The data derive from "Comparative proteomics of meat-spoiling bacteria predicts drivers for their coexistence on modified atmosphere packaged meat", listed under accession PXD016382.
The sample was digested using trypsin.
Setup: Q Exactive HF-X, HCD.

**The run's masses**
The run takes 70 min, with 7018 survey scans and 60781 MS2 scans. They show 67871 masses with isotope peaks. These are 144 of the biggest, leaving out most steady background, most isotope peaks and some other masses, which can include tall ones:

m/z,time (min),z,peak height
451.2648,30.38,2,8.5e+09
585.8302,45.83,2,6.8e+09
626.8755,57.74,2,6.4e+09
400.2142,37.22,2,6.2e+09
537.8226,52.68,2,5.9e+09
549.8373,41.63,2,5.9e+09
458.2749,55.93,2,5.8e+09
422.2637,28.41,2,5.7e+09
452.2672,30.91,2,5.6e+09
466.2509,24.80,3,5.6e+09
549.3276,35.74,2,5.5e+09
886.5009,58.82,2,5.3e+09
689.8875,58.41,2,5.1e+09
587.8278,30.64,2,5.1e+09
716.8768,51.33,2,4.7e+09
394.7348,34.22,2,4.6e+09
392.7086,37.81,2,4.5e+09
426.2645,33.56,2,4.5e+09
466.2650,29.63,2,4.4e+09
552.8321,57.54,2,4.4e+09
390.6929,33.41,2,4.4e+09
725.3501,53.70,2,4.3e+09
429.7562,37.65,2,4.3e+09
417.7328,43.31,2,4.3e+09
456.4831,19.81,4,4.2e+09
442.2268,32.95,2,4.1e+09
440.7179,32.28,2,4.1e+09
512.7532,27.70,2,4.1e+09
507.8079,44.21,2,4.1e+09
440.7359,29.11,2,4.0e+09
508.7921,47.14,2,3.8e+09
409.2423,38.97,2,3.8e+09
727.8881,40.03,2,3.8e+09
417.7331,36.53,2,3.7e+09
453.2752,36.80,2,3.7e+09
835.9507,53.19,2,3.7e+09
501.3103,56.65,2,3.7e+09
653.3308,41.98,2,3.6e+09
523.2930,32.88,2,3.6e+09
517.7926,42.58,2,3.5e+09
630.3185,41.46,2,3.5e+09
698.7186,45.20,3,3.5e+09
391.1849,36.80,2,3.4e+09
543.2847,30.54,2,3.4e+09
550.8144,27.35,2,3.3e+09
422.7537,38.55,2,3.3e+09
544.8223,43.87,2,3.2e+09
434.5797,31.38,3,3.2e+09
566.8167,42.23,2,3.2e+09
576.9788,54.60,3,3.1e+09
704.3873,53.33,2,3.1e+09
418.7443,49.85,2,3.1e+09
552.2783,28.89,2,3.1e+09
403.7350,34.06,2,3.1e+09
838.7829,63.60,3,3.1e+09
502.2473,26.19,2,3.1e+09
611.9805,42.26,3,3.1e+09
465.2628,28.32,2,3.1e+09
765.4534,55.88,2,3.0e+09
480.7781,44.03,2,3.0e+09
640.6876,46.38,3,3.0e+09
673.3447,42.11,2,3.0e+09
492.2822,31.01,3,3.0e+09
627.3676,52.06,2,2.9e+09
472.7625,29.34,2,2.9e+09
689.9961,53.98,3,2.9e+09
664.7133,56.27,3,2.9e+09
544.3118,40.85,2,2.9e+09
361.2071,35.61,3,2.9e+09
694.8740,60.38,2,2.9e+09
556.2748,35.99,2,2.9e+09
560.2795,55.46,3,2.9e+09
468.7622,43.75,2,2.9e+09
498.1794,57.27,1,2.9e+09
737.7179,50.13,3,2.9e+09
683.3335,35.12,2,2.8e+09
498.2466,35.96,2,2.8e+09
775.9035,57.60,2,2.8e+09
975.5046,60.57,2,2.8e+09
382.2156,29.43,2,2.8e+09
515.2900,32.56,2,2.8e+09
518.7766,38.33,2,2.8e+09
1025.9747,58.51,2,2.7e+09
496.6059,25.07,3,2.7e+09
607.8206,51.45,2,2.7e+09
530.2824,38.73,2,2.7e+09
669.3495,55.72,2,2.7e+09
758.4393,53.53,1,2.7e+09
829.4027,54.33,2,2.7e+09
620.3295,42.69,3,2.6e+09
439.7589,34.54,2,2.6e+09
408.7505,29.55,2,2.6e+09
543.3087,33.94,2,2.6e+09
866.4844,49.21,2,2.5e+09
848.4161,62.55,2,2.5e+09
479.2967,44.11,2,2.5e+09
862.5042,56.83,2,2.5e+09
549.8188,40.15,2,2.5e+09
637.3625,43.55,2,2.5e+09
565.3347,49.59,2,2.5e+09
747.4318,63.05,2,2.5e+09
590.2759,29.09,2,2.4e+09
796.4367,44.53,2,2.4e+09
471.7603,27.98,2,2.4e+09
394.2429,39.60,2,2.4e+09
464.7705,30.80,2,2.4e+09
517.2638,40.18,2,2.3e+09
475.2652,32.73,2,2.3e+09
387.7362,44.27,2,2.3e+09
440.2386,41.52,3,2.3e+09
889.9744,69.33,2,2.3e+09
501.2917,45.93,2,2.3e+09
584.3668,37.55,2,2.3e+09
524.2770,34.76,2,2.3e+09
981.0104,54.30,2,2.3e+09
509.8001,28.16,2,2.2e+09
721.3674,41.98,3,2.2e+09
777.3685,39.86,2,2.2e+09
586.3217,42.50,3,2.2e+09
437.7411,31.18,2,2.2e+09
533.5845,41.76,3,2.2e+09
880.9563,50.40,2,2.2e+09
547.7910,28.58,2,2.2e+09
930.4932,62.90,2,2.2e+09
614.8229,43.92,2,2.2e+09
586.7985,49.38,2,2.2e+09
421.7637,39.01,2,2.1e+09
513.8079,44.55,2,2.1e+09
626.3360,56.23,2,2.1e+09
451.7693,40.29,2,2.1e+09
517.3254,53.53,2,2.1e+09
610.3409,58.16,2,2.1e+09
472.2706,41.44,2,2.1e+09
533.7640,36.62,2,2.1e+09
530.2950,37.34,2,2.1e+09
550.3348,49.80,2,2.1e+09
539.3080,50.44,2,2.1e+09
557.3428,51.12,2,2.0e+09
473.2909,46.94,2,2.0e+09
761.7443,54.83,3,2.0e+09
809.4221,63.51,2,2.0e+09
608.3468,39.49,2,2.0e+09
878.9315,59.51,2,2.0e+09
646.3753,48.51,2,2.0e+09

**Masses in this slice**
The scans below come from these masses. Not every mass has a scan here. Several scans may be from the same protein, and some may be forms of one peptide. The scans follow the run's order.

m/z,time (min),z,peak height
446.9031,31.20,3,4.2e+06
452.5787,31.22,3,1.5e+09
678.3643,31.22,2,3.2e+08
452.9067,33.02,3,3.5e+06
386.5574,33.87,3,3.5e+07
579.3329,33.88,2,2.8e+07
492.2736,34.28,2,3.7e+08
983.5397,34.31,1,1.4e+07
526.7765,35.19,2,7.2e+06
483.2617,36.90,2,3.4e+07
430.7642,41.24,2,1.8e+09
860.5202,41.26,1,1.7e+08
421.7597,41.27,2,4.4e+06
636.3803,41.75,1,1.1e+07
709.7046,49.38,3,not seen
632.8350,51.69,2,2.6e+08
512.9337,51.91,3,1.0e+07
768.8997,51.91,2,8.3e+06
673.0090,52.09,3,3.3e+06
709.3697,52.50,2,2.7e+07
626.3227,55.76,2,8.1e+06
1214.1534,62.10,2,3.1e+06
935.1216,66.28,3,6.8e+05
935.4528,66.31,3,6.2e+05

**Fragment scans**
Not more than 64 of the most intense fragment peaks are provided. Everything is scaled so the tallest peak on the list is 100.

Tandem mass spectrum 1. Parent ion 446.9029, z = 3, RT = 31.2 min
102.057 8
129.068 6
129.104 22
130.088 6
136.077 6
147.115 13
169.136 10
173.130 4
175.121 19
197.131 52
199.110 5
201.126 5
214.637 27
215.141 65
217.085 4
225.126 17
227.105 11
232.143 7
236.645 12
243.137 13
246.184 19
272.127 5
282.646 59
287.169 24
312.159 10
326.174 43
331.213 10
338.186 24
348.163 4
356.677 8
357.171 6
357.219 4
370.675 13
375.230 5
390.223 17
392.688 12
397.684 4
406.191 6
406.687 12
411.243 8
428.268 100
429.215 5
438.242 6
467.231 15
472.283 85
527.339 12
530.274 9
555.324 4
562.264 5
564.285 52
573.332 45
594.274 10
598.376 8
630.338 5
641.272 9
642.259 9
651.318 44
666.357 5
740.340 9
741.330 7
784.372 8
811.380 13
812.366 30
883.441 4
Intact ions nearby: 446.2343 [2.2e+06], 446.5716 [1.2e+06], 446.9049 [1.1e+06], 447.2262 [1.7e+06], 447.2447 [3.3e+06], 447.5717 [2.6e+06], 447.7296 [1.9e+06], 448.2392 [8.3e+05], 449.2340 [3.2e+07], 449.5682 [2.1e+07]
Proposed peptide: TDRDGN(-nh3)VAVPVGR
Reliability: 0.70
Close rivals: none
From: Large ribosomal subunit protein uL1 (rplA, A0AB35G256), if the peptide is right
Identified fragments:
  175.121 y1
  214.637 y4 2+
  217.085 b2
  232.143 y2
  331.213 y3
  397.684 b8-H2O 2+
  406.687 b8 2+
  411.243 y4-NH3
  428.268 y4
  527.339 y5
  598.376 y6
  642.259 b6
  741.330 b7
  784.372 a8
  812.366 b8

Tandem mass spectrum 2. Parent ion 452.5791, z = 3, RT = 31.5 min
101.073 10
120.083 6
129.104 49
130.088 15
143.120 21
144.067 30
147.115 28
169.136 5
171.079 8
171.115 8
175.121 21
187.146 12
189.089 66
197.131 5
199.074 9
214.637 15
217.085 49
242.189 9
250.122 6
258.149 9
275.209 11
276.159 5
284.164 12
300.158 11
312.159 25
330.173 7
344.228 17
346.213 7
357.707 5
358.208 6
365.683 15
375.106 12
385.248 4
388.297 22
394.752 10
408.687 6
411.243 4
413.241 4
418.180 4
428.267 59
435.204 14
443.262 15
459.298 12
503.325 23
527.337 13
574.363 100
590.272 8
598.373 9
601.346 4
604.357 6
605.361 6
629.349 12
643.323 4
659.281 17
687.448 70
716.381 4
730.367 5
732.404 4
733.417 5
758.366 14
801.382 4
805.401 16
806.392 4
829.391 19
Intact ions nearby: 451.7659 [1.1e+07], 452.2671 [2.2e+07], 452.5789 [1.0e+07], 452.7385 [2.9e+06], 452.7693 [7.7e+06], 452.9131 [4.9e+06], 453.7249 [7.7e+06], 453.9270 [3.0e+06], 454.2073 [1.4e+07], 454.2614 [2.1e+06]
Proposed peptide: TDRDGNVAVPVGR
Reliability: 0.99
Close rivals: none
From: Large ribosomal subunit protein uL1 (rplA, A0AB35G256)
Identified fragments:
  175.121 y1
  189.089 a2
  199.074 b2-H2O
  214.637 y4 2+
  217.085 b2
  411.243 y4-NH3
  428.267 y4
  527.337 y5
  598.373 y6
  659.281 b6
  829.391 b8

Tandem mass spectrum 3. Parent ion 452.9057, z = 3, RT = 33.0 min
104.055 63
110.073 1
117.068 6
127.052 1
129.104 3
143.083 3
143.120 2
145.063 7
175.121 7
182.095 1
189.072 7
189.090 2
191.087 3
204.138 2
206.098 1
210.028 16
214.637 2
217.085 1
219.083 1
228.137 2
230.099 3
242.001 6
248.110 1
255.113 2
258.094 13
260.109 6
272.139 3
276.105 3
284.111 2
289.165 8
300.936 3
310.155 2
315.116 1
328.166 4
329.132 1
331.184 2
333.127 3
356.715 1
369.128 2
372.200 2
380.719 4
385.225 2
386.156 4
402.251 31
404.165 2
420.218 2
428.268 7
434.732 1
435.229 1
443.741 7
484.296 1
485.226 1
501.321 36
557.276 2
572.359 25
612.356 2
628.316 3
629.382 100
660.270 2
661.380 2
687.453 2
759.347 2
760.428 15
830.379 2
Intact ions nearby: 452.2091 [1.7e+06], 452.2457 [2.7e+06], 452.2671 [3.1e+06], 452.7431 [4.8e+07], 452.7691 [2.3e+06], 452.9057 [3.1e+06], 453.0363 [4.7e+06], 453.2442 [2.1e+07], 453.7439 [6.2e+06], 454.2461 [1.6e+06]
Compared with scan 2, this peptide measures about 0.98 Da heavier. The peaks in common include that scan's b2, y1, y4 and y4 2+. Shifted by that mass: that scan's b6 to 660.270, b8 to 830.379.
Proposed peptide: TDRDGN(deam)VAVPVGR
Reliability: 0.50
Close rivals: none
From: Large ribosomal subunit protein uL1 (rplA, A0AB35G256), if the peptide is right
Identified fragments:
  175.121 y1
  189.090 a2
  214.637 y4 2+
  217.085 b2
  428.268 y4
  660.270 b6
  759.347 b7
  830.379 b8

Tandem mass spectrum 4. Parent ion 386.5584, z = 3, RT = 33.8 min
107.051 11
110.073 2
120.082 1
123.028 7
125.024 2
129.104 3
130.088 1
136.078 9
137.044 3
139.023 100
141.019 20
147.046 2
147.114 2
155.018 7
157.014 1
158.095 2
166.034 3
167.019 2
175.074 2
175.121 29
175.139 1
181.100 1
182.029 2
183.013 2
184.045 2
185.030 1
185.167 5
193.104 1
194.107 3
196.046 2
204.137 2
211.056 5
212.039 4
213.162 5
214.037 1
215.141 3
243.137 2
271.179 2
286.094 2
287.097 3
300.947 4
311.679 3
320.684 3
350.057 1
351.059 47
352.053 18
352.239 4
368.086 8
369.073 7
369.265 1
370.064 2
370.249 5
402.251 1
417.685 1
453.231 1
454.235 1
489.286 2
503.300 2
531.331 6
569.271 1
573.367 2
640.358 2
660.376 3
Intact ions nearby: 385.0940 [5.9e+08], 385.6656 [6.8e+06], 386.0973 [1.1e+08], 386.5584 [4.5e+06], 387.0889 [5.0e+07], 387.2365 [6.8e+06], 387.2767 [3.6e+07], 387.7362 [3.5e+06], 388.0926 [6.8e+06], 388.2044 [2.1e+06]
Proposed peptide: YQIIHTVQR
Reliability: 0.90
Close rivals: none
From: bis(5'-nucleosyl)-tetraphosphatase (symmetrical) (yqeK, A0AB35FY32)
Identified fragments:
  110.073 imm H
  136.078 imm Y
  158.095 y1-NH3
  175.121 y1
  311.679 y5-H2O 2+
  320.684 y5 2+
  402.251 y3
  489.286 y8-NH3 2+
  503.300 y4
  640.358 y5

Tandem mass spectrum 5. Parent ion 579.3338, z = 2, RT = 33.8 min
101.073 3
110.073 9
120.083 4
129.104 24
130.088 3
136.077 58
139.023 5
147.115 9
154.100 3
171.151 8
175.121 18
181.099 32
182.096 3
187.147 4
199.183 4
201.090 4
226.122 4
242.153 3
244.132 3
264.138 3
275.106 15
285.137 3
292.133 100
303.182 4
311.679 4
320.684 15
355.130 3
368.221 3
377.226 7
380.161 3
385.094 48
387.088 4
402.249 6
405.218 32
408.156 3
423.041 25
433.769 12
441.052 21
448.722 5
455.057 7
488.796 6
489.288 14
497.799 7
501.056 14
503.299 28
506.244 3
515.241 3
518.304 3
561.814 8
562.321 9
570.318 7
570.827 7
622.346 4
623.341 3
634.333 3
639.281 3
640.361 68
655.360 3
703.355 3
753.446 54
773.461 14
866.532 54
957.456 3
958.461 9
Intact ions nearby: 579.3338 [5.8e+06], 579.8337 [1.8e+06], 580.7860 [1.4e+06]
The same neutral mass as scan 4, in a different charge state and at about the same time. Shared peaks include that scan's y1, y3, y4, y5 and y5 2+.
Proposed peptide: YQIIHTVQR
Reliability: 0.99
Close rivals: none
From: bis(5'-nucleosyl)-tetraphosphatase (symmetrical) (yqeK, A0AB35FY32)
Identified fragments:
  101.073 imm Q
  110.073 imm H
  136.077 imm Y
  175.121 y1
  242.153 int. QI
  264.138 a2
  275.106 b2-NH3
  292.133 b2
  303.182 y2
  311.679 y5-H2O 2+
  320.684 y5 2+
  368.221 y6-H2O 2+
  377.226 y6 2+
  402.249 y3
  405.218 b3
  433.769 y7 2+
  488.796 y8-H2O 2+
  489.288 y8-NH3 2+
  497.799 y8 2+
  503.299 y4
  518.304 b4
  622.346 y5-H2O
  640.361 y5
  655.360 b5
  753.446 y6
  866.532 y7

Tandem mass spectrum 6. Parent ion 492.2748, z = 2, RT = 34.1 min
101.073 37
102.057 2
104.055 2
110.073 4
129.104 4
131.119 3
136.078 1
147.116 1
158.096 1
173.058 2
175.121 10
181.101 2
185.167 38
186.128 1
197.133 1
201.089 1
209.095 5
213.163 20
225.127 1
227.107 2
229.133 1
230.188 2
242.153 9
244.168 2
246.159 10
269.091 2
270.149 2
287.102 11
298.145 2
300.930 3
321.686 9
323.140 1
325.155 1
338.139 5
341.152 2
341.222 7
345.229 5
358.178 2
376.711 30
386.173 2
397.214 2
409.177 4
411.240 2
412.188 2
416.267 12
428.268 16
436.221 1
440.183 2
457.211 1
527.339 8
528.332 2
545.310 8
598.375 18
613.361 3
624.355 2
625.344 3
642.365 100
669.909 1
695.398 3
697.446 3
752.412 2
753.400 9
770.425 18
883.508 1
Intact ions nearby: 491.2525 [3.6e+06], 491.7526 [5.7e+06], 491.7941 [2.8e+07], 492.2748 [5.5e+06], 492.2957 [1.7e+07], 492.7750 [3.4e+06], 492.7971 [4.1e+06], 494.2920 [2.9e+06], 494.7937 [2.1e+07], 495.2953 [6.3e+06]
Against scan 2, this peptide measures about 372.18 Da lighter. The peaks in common include that scan's y1, y4, y5 and y6. Moved by the same mass: scan 2's b6 to 287.102 (b3 here), b8 to 457.211 (b5 here).
Proposed peptide: DGNVAVPVGR
Reliability: 0.99
Close rivals: none
From: Large ribosomal subunit protein uL1 (rplA, A0AB35G256)
Identified fragments:
  158.096 y1-NH3
  173.058 b2
  175.121 y1
  269.091 b3-H2O
  287.102 b3
  358.178 a4
  386.173 b4
  411.240 y4-NH3
  428.268 y4
  440.183 b5-NH3
  457.211 b5
  527.339 y5
  598.375 y6
  697.446 y7

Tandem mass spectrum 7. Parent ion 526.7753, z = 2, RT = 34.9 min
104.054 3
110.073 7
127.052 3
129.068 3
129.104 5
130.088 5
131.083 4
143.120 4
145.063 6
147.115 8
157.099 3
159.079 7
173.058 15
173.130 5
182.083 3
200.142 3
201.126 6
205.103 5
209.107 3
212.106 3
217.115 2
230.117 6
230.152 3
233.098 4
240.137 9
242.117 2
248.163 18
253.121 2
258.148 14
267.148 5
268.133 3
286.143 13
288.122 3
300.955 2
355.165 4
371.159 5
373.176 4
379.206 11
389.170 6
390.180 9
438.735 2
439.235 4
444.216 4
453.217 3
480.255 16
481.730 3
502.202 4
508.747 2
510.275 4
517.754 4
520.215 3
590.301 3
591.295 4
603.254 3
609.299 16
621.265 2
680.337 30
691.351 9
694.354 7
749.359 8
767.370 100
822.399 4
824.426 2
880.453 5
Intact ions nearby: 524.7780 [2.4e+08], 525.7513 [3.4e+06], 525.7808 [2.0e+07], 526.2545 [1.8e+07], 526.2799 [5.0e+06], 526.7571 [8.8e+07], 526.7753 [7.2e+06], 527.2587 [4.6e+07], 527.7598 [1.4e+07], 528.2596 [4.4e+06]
Proposed peptide: TGTVTMDVTK
Reliability: 0.90
Close rivals: none
From: Large ribosomal subunit protein uL1 (rplA, A0AB35G256)
Identified fragments:
  104.054 imm M
  129.104 y1-H2O
  130.088 y1-NH3
  131.083 a2
  147.115 y1
  159.079 b2
  230.152 y2-H2O
  242.117 b3-H2O
  248.163 y2
  438.735 y8-H2O 2+
  517.754 parent-H2O 2+
  694.354 y6

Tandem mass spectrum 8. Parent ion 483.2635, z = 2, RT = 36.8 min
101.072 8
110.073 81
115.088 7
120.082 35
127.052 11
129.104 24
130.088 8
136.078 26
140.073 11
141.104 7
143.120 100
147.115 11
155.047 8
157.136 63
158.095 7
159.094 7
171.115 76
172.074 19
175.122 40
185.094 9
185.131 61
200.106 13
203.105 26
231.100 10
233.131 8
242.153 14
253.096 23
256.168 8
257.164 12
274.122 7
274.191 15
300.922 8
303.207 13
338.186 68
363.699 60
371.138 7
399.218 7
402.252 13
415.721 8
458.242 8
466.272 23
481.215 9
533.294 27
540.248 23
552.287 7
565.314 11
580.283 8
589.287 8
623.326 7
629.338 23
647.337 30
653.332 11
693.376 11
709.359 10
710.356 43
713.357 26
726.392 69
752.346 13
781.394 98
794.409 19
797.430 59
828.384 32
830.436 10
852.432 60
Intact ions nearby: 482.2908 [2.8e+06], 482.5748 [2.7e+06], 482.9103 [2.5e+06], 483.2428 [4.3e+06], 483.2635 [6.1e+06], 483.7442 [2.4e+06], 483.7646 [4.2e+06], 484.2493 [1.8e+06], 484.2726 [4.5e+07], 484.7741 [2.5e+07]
Proposed peptide: IAAGLSDYR
Reliability: 0.99
Close rivals: none
From: bis(5'-nucleosyl)-tetraphosphatase (symmetrical) (yqeK, A0AB35FY32)
Identified fragments:
  136.078 imm Y
  157.136 a2
  158.095 y1-NH3
  175.122 y1
  185.131 b2
  200.106 int. AAG
  242.153 int. AGL
  256.168 b3
  338.186 y2
  540.248 y4
  653.332 y5
  710.356 y6
  781.394 y7
  852.432 y8

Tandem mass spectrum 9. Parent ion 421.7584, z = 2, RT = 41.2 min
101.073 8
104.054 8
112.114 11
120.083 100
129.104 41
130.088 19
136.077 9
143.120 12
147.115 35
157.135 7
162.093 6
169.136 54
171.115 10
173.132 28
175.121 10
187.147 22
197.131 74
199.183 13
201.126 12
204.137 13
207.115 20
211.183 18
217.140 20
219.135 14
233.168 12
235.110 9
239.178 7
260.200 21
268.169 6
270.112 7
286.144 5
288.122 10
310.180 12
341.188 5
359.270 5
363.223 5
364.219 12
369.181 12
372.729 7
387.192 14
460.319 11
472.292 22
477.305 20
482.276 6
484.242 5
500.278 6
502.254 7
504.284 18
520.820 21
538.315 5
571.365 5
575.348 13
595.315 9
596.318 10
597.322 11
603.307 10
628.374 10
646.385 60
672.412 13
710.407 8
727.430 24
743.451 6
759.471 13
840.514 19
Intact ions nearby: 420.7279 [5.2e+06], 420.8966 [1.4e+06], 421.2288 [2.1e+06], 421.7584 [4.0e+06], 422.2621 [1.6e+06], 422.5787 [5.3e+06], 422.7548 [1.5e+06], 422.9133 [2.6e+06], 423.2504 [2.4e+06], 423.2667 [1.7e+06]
Proposed peptide: T(-h2o)IADTVLK
Reliability: 0.90
Close rivals: none
From: Large ribosomal subunit protein uL1 (rplA, A0AB35G256)
Identified fragments:
  129.104 y1-H2O
  130.088 y1-NH3
  147.115 y1
  169.136 a2
  197.131 b2
  260.200 y2
  268.169 b3
  270.112 int. ADT-H2O
  288.122 int. ADT
  359.270 y3
  387.192 int. ADTV
  460.319 y4
  484.242 b5
  575.348 y5
  628.374 y6-H2O
  646.385 y6
  759.471 y7

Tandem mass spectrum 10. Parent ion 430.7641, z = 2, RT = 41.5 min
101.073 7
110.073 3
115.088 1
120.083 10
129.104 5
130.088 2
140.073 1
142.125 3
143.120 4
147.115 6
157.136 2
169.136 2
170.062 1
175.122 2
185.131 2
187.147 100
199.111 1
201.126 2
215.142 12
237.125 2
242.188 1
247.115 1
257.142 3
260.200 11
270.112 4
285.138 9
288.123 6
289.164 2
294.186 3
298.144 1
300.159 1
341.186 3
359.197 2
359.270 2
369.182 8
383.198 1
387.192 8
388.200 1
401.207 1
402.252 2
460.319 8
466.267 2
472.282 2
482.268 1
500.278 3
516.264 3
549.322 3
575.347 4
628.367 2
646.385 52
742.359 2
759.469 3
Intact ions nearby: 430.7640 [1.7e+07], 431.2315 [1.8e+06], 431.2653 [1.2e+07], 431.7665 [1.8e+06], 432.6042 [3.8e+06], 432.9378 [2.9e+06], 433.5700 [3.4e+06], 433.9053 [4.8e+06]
Against scan 9, this peptide measures about 18.01 Da heavier. Shared peaks include that scan's y1, y2, y3, y4, y5, y6 and y7. Moved by the same mass: scan 9's b2 to 215.142.
Proposed peptide: TIADTVLK
Reliability: 0.99
Close rivals: none
From: Large ribosomal subunit protein uL1 (rplA, A0AB35G256)
Identified fragments:
  129.104 y1-H2O
  130.088 y1-NH3
  147.115 y1
  157.136 int. IA-CO
  185.131 int. IA
  187.147 a2
  201.126 int. TV
  215.142 b2
  242.188 y2-H2O
  260.200 y2
  270.112 int. ADT-H2O
  288.123 int. ADT
  300.159 int. IAD
  359.270 y3
  383.198 b4-H2O
  387.192 int. ADTV
  401.207 b4
  460.319 y4
  575.347 y5
  646.385 y6
  759.469 y7

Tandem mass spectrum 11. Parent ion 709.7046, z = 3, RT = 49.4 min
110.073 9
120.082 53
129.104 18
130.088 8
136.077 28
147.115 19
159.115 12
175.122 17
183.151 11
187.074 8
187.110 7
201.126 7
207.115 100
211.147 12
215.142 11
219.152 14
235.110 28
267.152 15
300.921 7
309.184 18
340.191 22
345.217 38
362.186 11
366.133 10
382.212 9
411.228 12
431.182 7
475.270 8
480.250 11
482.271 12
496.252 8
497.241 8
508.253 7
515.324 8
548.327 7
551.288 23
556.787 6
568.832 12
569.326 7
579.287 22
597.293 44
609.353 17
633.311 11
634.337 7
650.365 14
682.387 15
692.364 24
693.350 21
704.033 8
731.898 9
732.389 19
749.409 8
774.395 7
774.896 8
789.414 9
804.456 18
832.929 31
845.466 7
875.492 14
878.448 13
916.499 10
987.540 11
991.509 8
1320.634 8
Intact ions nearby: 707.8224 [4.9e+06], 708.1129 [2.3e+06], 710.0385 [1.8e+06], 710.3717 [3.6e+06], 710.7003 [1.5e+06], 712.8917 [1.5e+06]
Proposed peptide: KN(-nh3)GVDTDKAEVAALVHDYAK
Reliability: 0.35
Close rivals: none
From: bis(5'-nucleosyl)-tetraphosphatase (symmetrical) (yqeK, A0AB35FY32), if the peptide is right
Identified fragments:
  110.073 imm H
  129.104 y1-H2O
  130.088 y1-NH3
  136.077 imm Y
  147.115 y1
  201.126 y2-NH3
  382.212 b4
  496.252 y4
  497.241 b5
  633.311 y5
  704.033 parent-NH3 3+
  845.466 y7
  916.499 y8
  987.540 y9

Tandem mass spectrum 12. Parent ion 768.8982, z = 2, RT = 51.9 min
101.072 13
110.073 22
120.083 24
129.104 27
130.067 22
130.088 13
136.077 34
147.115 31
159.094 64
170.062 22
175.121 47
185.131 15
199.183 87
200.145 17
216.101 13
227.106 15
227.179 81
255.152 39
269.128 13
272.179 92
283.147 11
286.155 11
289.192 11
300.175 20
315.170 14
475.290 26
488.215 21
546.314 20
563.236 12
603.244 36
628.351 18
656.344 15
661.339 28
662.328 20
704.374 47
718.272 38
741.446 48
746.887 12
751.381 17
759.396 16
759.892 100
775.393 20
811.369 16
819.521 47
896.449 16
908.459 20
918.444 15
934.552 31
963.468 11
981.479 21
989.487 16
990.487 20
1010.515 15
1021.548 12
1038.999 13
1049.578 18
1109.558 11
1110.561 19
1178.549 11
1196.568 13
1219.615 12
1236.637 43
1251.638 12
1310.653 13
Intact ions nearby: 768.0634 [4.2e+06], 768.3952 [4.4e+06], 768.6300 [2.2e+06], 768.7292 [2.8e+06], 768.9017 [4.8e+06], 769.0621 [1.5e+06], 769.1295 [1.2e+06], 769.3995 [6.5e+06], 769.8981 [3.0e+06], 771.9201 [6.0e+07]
Proposed peptide: ERSDDDFLTVIAR
Reliability: 0.99
Close rivals: none
From: bis(5'-nucleosyl)-tetraphosphatase (symmetrical) (yqeK, A0AB35FY32)
Identified fragments:
  120.083 imm F
  175.121 y1
  269.128 b2-NH3
  286.155 b2
  488.215 b4
  603.244 b5
  704.374 y12 2+
  718.272 b6
  759.892 parent-H2O 2+
  819.521 y7
  934.552 y8
  1049.578 y9
  1178.549 b10
  1251.638 y11

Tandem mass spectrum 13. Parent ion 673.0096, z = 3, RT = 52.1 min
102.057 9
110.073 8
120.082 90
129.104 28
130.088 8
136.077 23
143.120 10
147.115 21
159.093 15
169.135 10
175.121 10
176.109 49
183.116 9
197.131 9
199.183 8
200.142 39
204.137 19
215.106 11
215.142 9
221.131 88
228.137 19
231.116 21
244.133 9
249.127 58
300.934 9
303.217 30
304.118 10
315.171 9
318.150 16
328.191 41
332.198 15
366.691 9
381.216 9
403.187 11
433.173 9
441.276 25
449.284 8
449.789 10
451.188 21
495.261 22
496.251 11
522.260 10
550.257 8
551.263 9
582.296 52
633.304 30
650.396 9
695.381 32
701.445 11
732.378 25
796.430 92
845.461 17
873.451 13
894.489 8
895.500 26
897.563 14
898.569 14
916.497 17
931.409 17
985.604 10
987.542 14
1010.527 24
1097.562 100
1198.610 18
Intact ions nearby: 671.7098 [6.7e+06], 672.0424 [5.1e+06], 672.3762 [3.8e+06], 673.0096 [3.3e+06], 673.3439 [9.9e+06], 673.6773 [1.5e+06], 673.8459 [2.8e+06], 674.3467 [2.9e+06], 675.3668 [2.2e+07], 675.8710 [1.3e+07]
Proposed peptide: N(deam)GVDTDKAEVAALVHDYAK
Reliability: 0.95
Close rivals: none
From: bis(5'-nucleosyl)-tetraphosphatase (symmetrical) (yqeK, A0AB35FY32)
Identified fragments:
  102.057 imm E
  110.073 imm H
  129.104 y1-H2O
  130.088 y1-NH3
  136.077 imm Y
  147.115 y1
  200.142 y2-H2O
  244.133 a3
  366.691 y6 2+
  381.216 y3
  496.251 y4
  551.263 b11 2+
  633.304 y5
  732.378 y6
  845.461 y7
  873.451 y16 2+
  916.497 y8
  931.409 b9
  987.542 y9
  1198.610 y11-NH3

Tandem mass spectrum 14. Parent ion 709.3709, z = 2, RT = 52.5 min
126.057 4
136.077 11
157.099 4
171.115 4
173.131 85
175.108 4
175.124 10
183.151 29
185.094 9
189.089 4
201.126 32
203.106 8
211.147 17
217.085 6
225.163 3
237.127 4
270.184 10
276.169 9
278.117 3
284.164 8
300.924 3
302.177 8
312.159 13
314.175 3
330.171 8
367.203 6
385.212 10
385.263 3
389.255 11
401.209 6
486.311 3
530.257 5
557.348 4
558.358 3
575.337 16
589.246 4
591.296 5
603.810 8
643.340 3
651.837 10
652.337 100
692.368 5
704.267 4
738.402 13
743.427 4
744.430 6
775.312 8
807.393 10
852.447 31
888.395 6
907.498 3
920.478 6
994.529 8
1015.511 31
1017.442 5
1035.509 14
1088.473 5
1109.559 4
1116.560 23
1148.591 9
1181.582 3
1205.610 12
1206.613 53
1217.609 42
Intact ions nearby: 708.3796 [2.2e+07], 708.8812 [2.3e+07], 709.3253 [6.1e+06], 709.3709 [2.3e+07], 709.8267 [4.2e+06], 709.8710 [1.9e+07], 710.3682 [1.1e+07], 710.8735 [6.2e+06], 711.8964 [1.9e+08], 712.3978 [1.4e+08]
Proposed peptide: SITTYNYWLTR
Reliability: 0.99
Close rivals: none
From: bis(5'-nucleosyl)-tetraphosphatase (symmetrical) (yqeK, A0AB35FY32)
Identified fragments:
  136.077 imm Y
  173.131 a2
  175.108 int. TT-CO
  175.124 y1
  185.094 int. TT-H2O
  201.126 b2
  203.106 int. TT
  276.169 y2
  278.117 int. YN
  284.164 b3-H2O
  302.177 b3
  385.212 b4-H2O
  389.255 y3
  575.337 y4
  738.402 y5
  852.447 y6
  1015.511 y7
  1116.560 y8
  1217.609 y9
Likely co-fragmented peptide: LPPDSYWATPLR (2+, m/z 708.38): b2 211.147, y3 385.263, y4 486.311, y5 557.348, y6 743.427, y10 1205.610

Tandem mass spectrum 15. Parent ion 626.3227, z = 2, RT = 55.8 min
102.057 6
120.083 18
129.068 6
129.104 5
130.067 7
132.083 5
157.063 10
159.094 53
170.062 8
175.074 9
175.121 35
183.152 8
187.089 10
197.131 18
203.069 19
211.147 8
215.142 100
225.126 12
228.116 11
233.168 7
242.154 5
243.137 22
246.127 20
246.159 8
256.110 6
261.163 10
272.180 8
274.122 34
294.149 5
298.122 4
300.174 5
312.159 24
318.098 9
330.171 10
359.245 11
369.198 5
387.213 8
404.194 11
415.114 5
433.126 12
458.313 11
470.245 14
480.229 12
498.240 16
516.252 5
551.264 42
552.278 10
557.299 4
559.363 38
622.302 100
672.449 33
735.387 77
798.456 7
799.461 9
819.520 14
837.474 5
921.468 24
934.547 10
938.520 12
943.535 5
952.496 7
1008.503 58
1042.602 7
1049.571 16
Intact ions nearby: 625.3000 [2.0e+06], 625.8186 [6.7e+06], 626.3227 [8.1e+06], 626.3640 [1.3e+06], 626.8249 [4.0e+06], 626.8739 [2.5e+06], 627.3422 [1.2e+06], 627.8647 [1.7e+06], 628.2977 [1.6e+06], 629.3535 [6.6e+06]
Against scan 12, this peptide measures about 285.15 Da lighter. The peaks in common include that scan's y1, y7, y8 and y9. Moved by the same mass: that scan's b4 to 203.069 (b2 here), b5 to 318.098 (b3 here), b6 to 433.126 (b4 here).
Proposed peptide: SDDDFLTVIAR
Reliability: 0.99
Close rivals: none
From: bis(5'-nucleosyl)-tetraphosphatase (symmetrical) (yqeK, A0AB35FY32)
Identified fragments:
  120.083 imm F
  175.074 a2
  175.121 y1
  203.069 b2
  246.159 y2
  318.098 b3
  359.245 y3
  415.114 b4-H2O
  433.126 b4
  458.313 y4
  559.363 y5
  672.449 y6
  819.520 y7
  934.547 y8
  1049.571 y9

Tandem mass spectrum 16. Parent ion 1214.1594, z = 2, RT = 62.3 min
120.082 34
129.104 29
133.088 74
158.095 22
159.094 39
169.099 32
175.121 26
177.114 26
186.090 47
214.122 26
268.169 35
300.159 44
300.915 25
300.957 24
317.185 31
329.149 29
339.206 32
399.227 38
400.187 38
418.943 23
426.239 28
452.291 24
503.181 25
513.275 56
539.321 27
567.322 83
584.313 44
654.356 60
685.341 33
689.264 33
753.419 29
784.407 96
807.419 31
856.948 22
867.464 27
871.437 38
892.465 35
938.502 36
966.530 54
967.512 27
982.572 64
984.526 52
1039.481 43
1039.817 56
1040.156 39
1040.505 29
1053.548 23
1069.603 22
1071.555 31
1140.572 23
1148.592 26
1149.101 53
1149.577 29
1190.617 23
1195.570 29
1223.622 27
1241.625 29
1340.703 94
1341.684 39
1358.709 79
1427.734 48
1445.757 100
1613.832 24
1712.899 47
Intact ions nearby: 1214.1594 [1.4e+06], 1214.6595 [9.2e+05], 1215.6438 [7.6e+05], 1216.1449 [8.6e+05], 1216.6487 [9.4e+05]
Proposed peptide: GVYVEHVSISSTVSPAVALDVNAL
Reliability: 0.99
Close rivals: none
From: Large ribosomal subunit protein uL1 (rplA, A0AB35G256)
Identified fragments:
  129.104 a2
  158.095 int. NA-CO
  169.099 int. PA
  186.090 int. NA
  214.122 int. VN
  268.169 int. PAV
  300.159 y3-NH3
  317.185 y3
  329.149 int. DVN
  339.206 int. PAVA
  399.227 y4-NH3
  400.187 int. DVNA
  452.291 int. PAVAL
  513.275 y5-H2O
  567.322 int. PAVALD
  685.341 b6
  784.407 b7
  807.419 b16 2+
  856.948 b17 2+
  871.437 b8
  892.465 b18 2+
  982.572 y10
  984.526 b9
  1053.548 b10-H2O
  1069.603 y11
  1071.555 b10
  1140.572 b11-H2O
  1148.592 b23 2+
  1149.101 b23 2+ iso1
  1241.625 b12-H2O
  1340.703 b13-H2O
  1358.709 b13
  1427.734 b14-H2O
  1445.757 b14
  1613.832 b16
  1712.899 b17

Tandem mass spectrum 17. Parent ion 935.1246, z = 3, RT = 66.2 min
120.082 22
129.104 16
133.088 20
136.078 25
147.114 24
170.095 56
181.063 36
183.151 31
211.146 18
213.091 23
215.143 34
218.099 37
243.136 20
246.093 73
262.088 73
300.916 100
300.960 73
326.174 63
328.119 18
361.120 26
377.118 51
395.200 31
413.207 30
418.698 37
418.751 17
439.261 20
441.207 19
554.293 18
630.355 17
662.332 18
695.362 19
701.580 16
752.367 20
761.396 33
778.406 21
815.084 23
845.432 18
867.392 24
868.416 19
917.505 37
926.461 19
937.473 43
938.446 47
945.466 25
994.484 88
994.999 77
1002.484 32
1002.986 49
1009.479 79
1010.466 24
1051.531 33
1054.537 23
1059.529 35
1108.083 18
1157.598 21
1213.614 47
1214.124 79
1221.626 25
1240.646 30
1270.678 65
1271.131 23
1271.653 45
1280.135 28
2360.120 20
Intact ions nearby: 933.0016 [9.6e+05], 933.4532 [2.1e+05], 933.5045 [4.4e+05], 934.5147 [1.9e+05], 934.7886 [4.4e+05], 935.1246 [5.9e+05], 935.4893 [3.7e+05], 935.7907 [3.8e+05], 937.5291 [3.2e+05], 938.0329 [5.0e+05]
Proposed peptide: NM(ox)DPDLINWGNYIWHGVVGAEMVR via the M+1 peak
Reliability: 0.85
Close rivals: none
From: bis(5'-nucleosyl)-tetraphosphatase (symmetrical) (yqeK, A0AB35FY32)
Identified fragments:
  136.078 imm Y
  262.088 b2
  326.174 int. PDL
  328.119 int. DPD
  377.118 b3
  439.261 int. PDLI
  662.332 y6
  761.396 y7
  917.505 y9
  937.473 y16 2+
  994.484 y17 2+
  1054.537 y10
  1213.614 y21 2+
  1214.124 y21 2+ iso1
  1240.646 y11
  1271.131 y22 2+

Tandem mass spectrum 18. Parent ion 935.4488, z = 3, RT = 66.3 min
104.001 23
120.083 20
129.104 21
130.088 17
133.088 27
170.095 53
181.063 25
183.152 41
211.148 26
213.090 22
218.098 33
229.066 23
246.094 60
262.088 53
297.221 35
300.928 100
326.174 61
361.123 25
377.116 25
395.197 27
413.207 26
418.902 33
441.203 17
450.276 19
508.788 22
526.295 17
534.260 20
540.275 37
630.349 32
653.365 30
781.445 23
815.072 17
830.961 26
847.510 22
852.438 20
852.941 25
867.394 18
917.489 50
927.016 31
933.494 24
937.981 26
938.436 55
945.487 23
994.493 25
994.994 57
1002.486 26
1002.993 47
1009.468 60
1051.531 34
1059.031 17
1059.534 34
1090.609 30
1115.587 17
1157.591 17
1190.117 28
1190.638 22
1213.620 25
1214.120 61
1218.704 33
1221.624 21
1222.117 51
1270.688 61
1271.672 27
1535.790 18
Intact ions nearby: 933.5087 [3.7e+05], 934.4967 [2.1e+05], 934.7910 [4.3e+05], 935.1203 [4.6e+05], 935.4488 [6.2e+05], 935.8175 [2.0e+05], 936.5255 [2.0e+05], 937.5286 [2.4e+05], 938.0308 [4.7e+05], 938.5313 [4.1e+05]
Proposed peptide: NMDPDLIN(deam)WGNYIWHGVVGAEM(ox)VR via the M+1 peak
Reliability: 0.50
Close rivals: none
From: bis(5'-nucleosyl)-tetraphosphatase (symmetrical) (yqeK, A0AB35FY32), if the peptide is right
Identified fragments:
  218.098 a2
  229.066 b2-NH3
  246.094 b2
  361.123 b3
  852.438 y15 2+
  852.941 y15 2+ iso1
  933.494 y9
  945.487 y16 2+
  1002.993 y17 2+
  1059.534 y18 2+
  1190.117 y21-CH4SO 2+
  1222.117 y21 2+

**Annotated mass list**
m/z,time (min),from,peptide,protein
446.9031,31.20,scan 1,TDRDGN(-nh3)VAVPVGR (uncertain),"rplA, if the peptide is right"
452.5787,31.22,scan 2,TDRDGNVAVPVGR,rplA
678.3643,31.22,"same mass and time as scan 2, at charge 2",TDRDGNVAVPVGR,rplA
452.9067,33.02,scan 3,TDRDGN(deam)VAVPVGR (uncertain),"rplA, if the peptide is right"
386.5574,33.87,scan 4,YQIIHTVQR,yqeK
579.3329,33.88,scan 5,YQIIHTVQR,yqeK
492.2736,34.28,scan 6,DGNVAVPVGR,rplA
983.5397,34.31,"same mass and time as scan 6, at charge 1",DGNVAVPVGR,rplA
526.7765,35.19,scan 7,TGTVTMDVTK,rplA
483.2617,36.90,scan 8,IAAGLSDYR,yqeK
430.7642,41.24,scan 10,TIADTVLK,rplA
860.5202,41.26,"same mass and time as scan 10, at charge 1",TIADTVLK,rplA
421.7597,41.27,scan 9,T(-h2o)IADTVLK,rplA
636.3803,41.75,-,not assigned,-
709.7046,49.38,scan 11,KN(-nh3)GVDTDKAEVAALVHDYAK (only a guess),"yqeK, if the peptide is right"
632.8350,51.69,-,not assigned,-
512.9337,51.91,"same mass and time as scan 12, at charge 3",ERSDDDFLTVIAR,yqeK
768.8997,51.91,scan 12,ERSDDDFLTVIAR,yqeK
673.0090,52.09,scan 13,N(deam)GVDTDKAEVAALVHDYAK,yqeK
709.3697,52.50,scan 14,SITTYNYWLTR,yqeK
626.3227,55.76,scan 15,SDDDFLTVIAR,yqeK
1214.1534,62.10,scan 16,GVYVEHVSISSTVSPAVALDVNAL,rplA
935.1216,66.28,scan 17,NM(ox)DPDLINWGNYIWHGVVGAEMVR via the M+1 peak,yqeK
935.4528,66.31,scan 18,NMDPDLIN(deam)WGNYIWHGVVGAEM(ox)VR via the M+1 peak (uncertain),"yqeK, if the peptide is right"

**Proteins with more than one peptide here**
- Scans 2, 6, 7, 9, 10 and 16: 5 peptides of Large ribosomal subunit protein uL1 (rplA, A0AB35G256). These scans cover residues 143-152, 166-178, 192-199 and 207-230 of its 230 residues. Scans 1 and 3 may belong here too.
- Scans 4, 5, 8, 12, 13, 14, 15 and 17: 7 peptides of bis(5'-nucleosyl)-tetraphosphatase (symmetrical) (yqeK, A0AB35FY32). These scans cover residues 16-24, 42-73, 75-98, 162-170 and 182-192 of its 193 residues. Scans 11 and 18 may belong here too.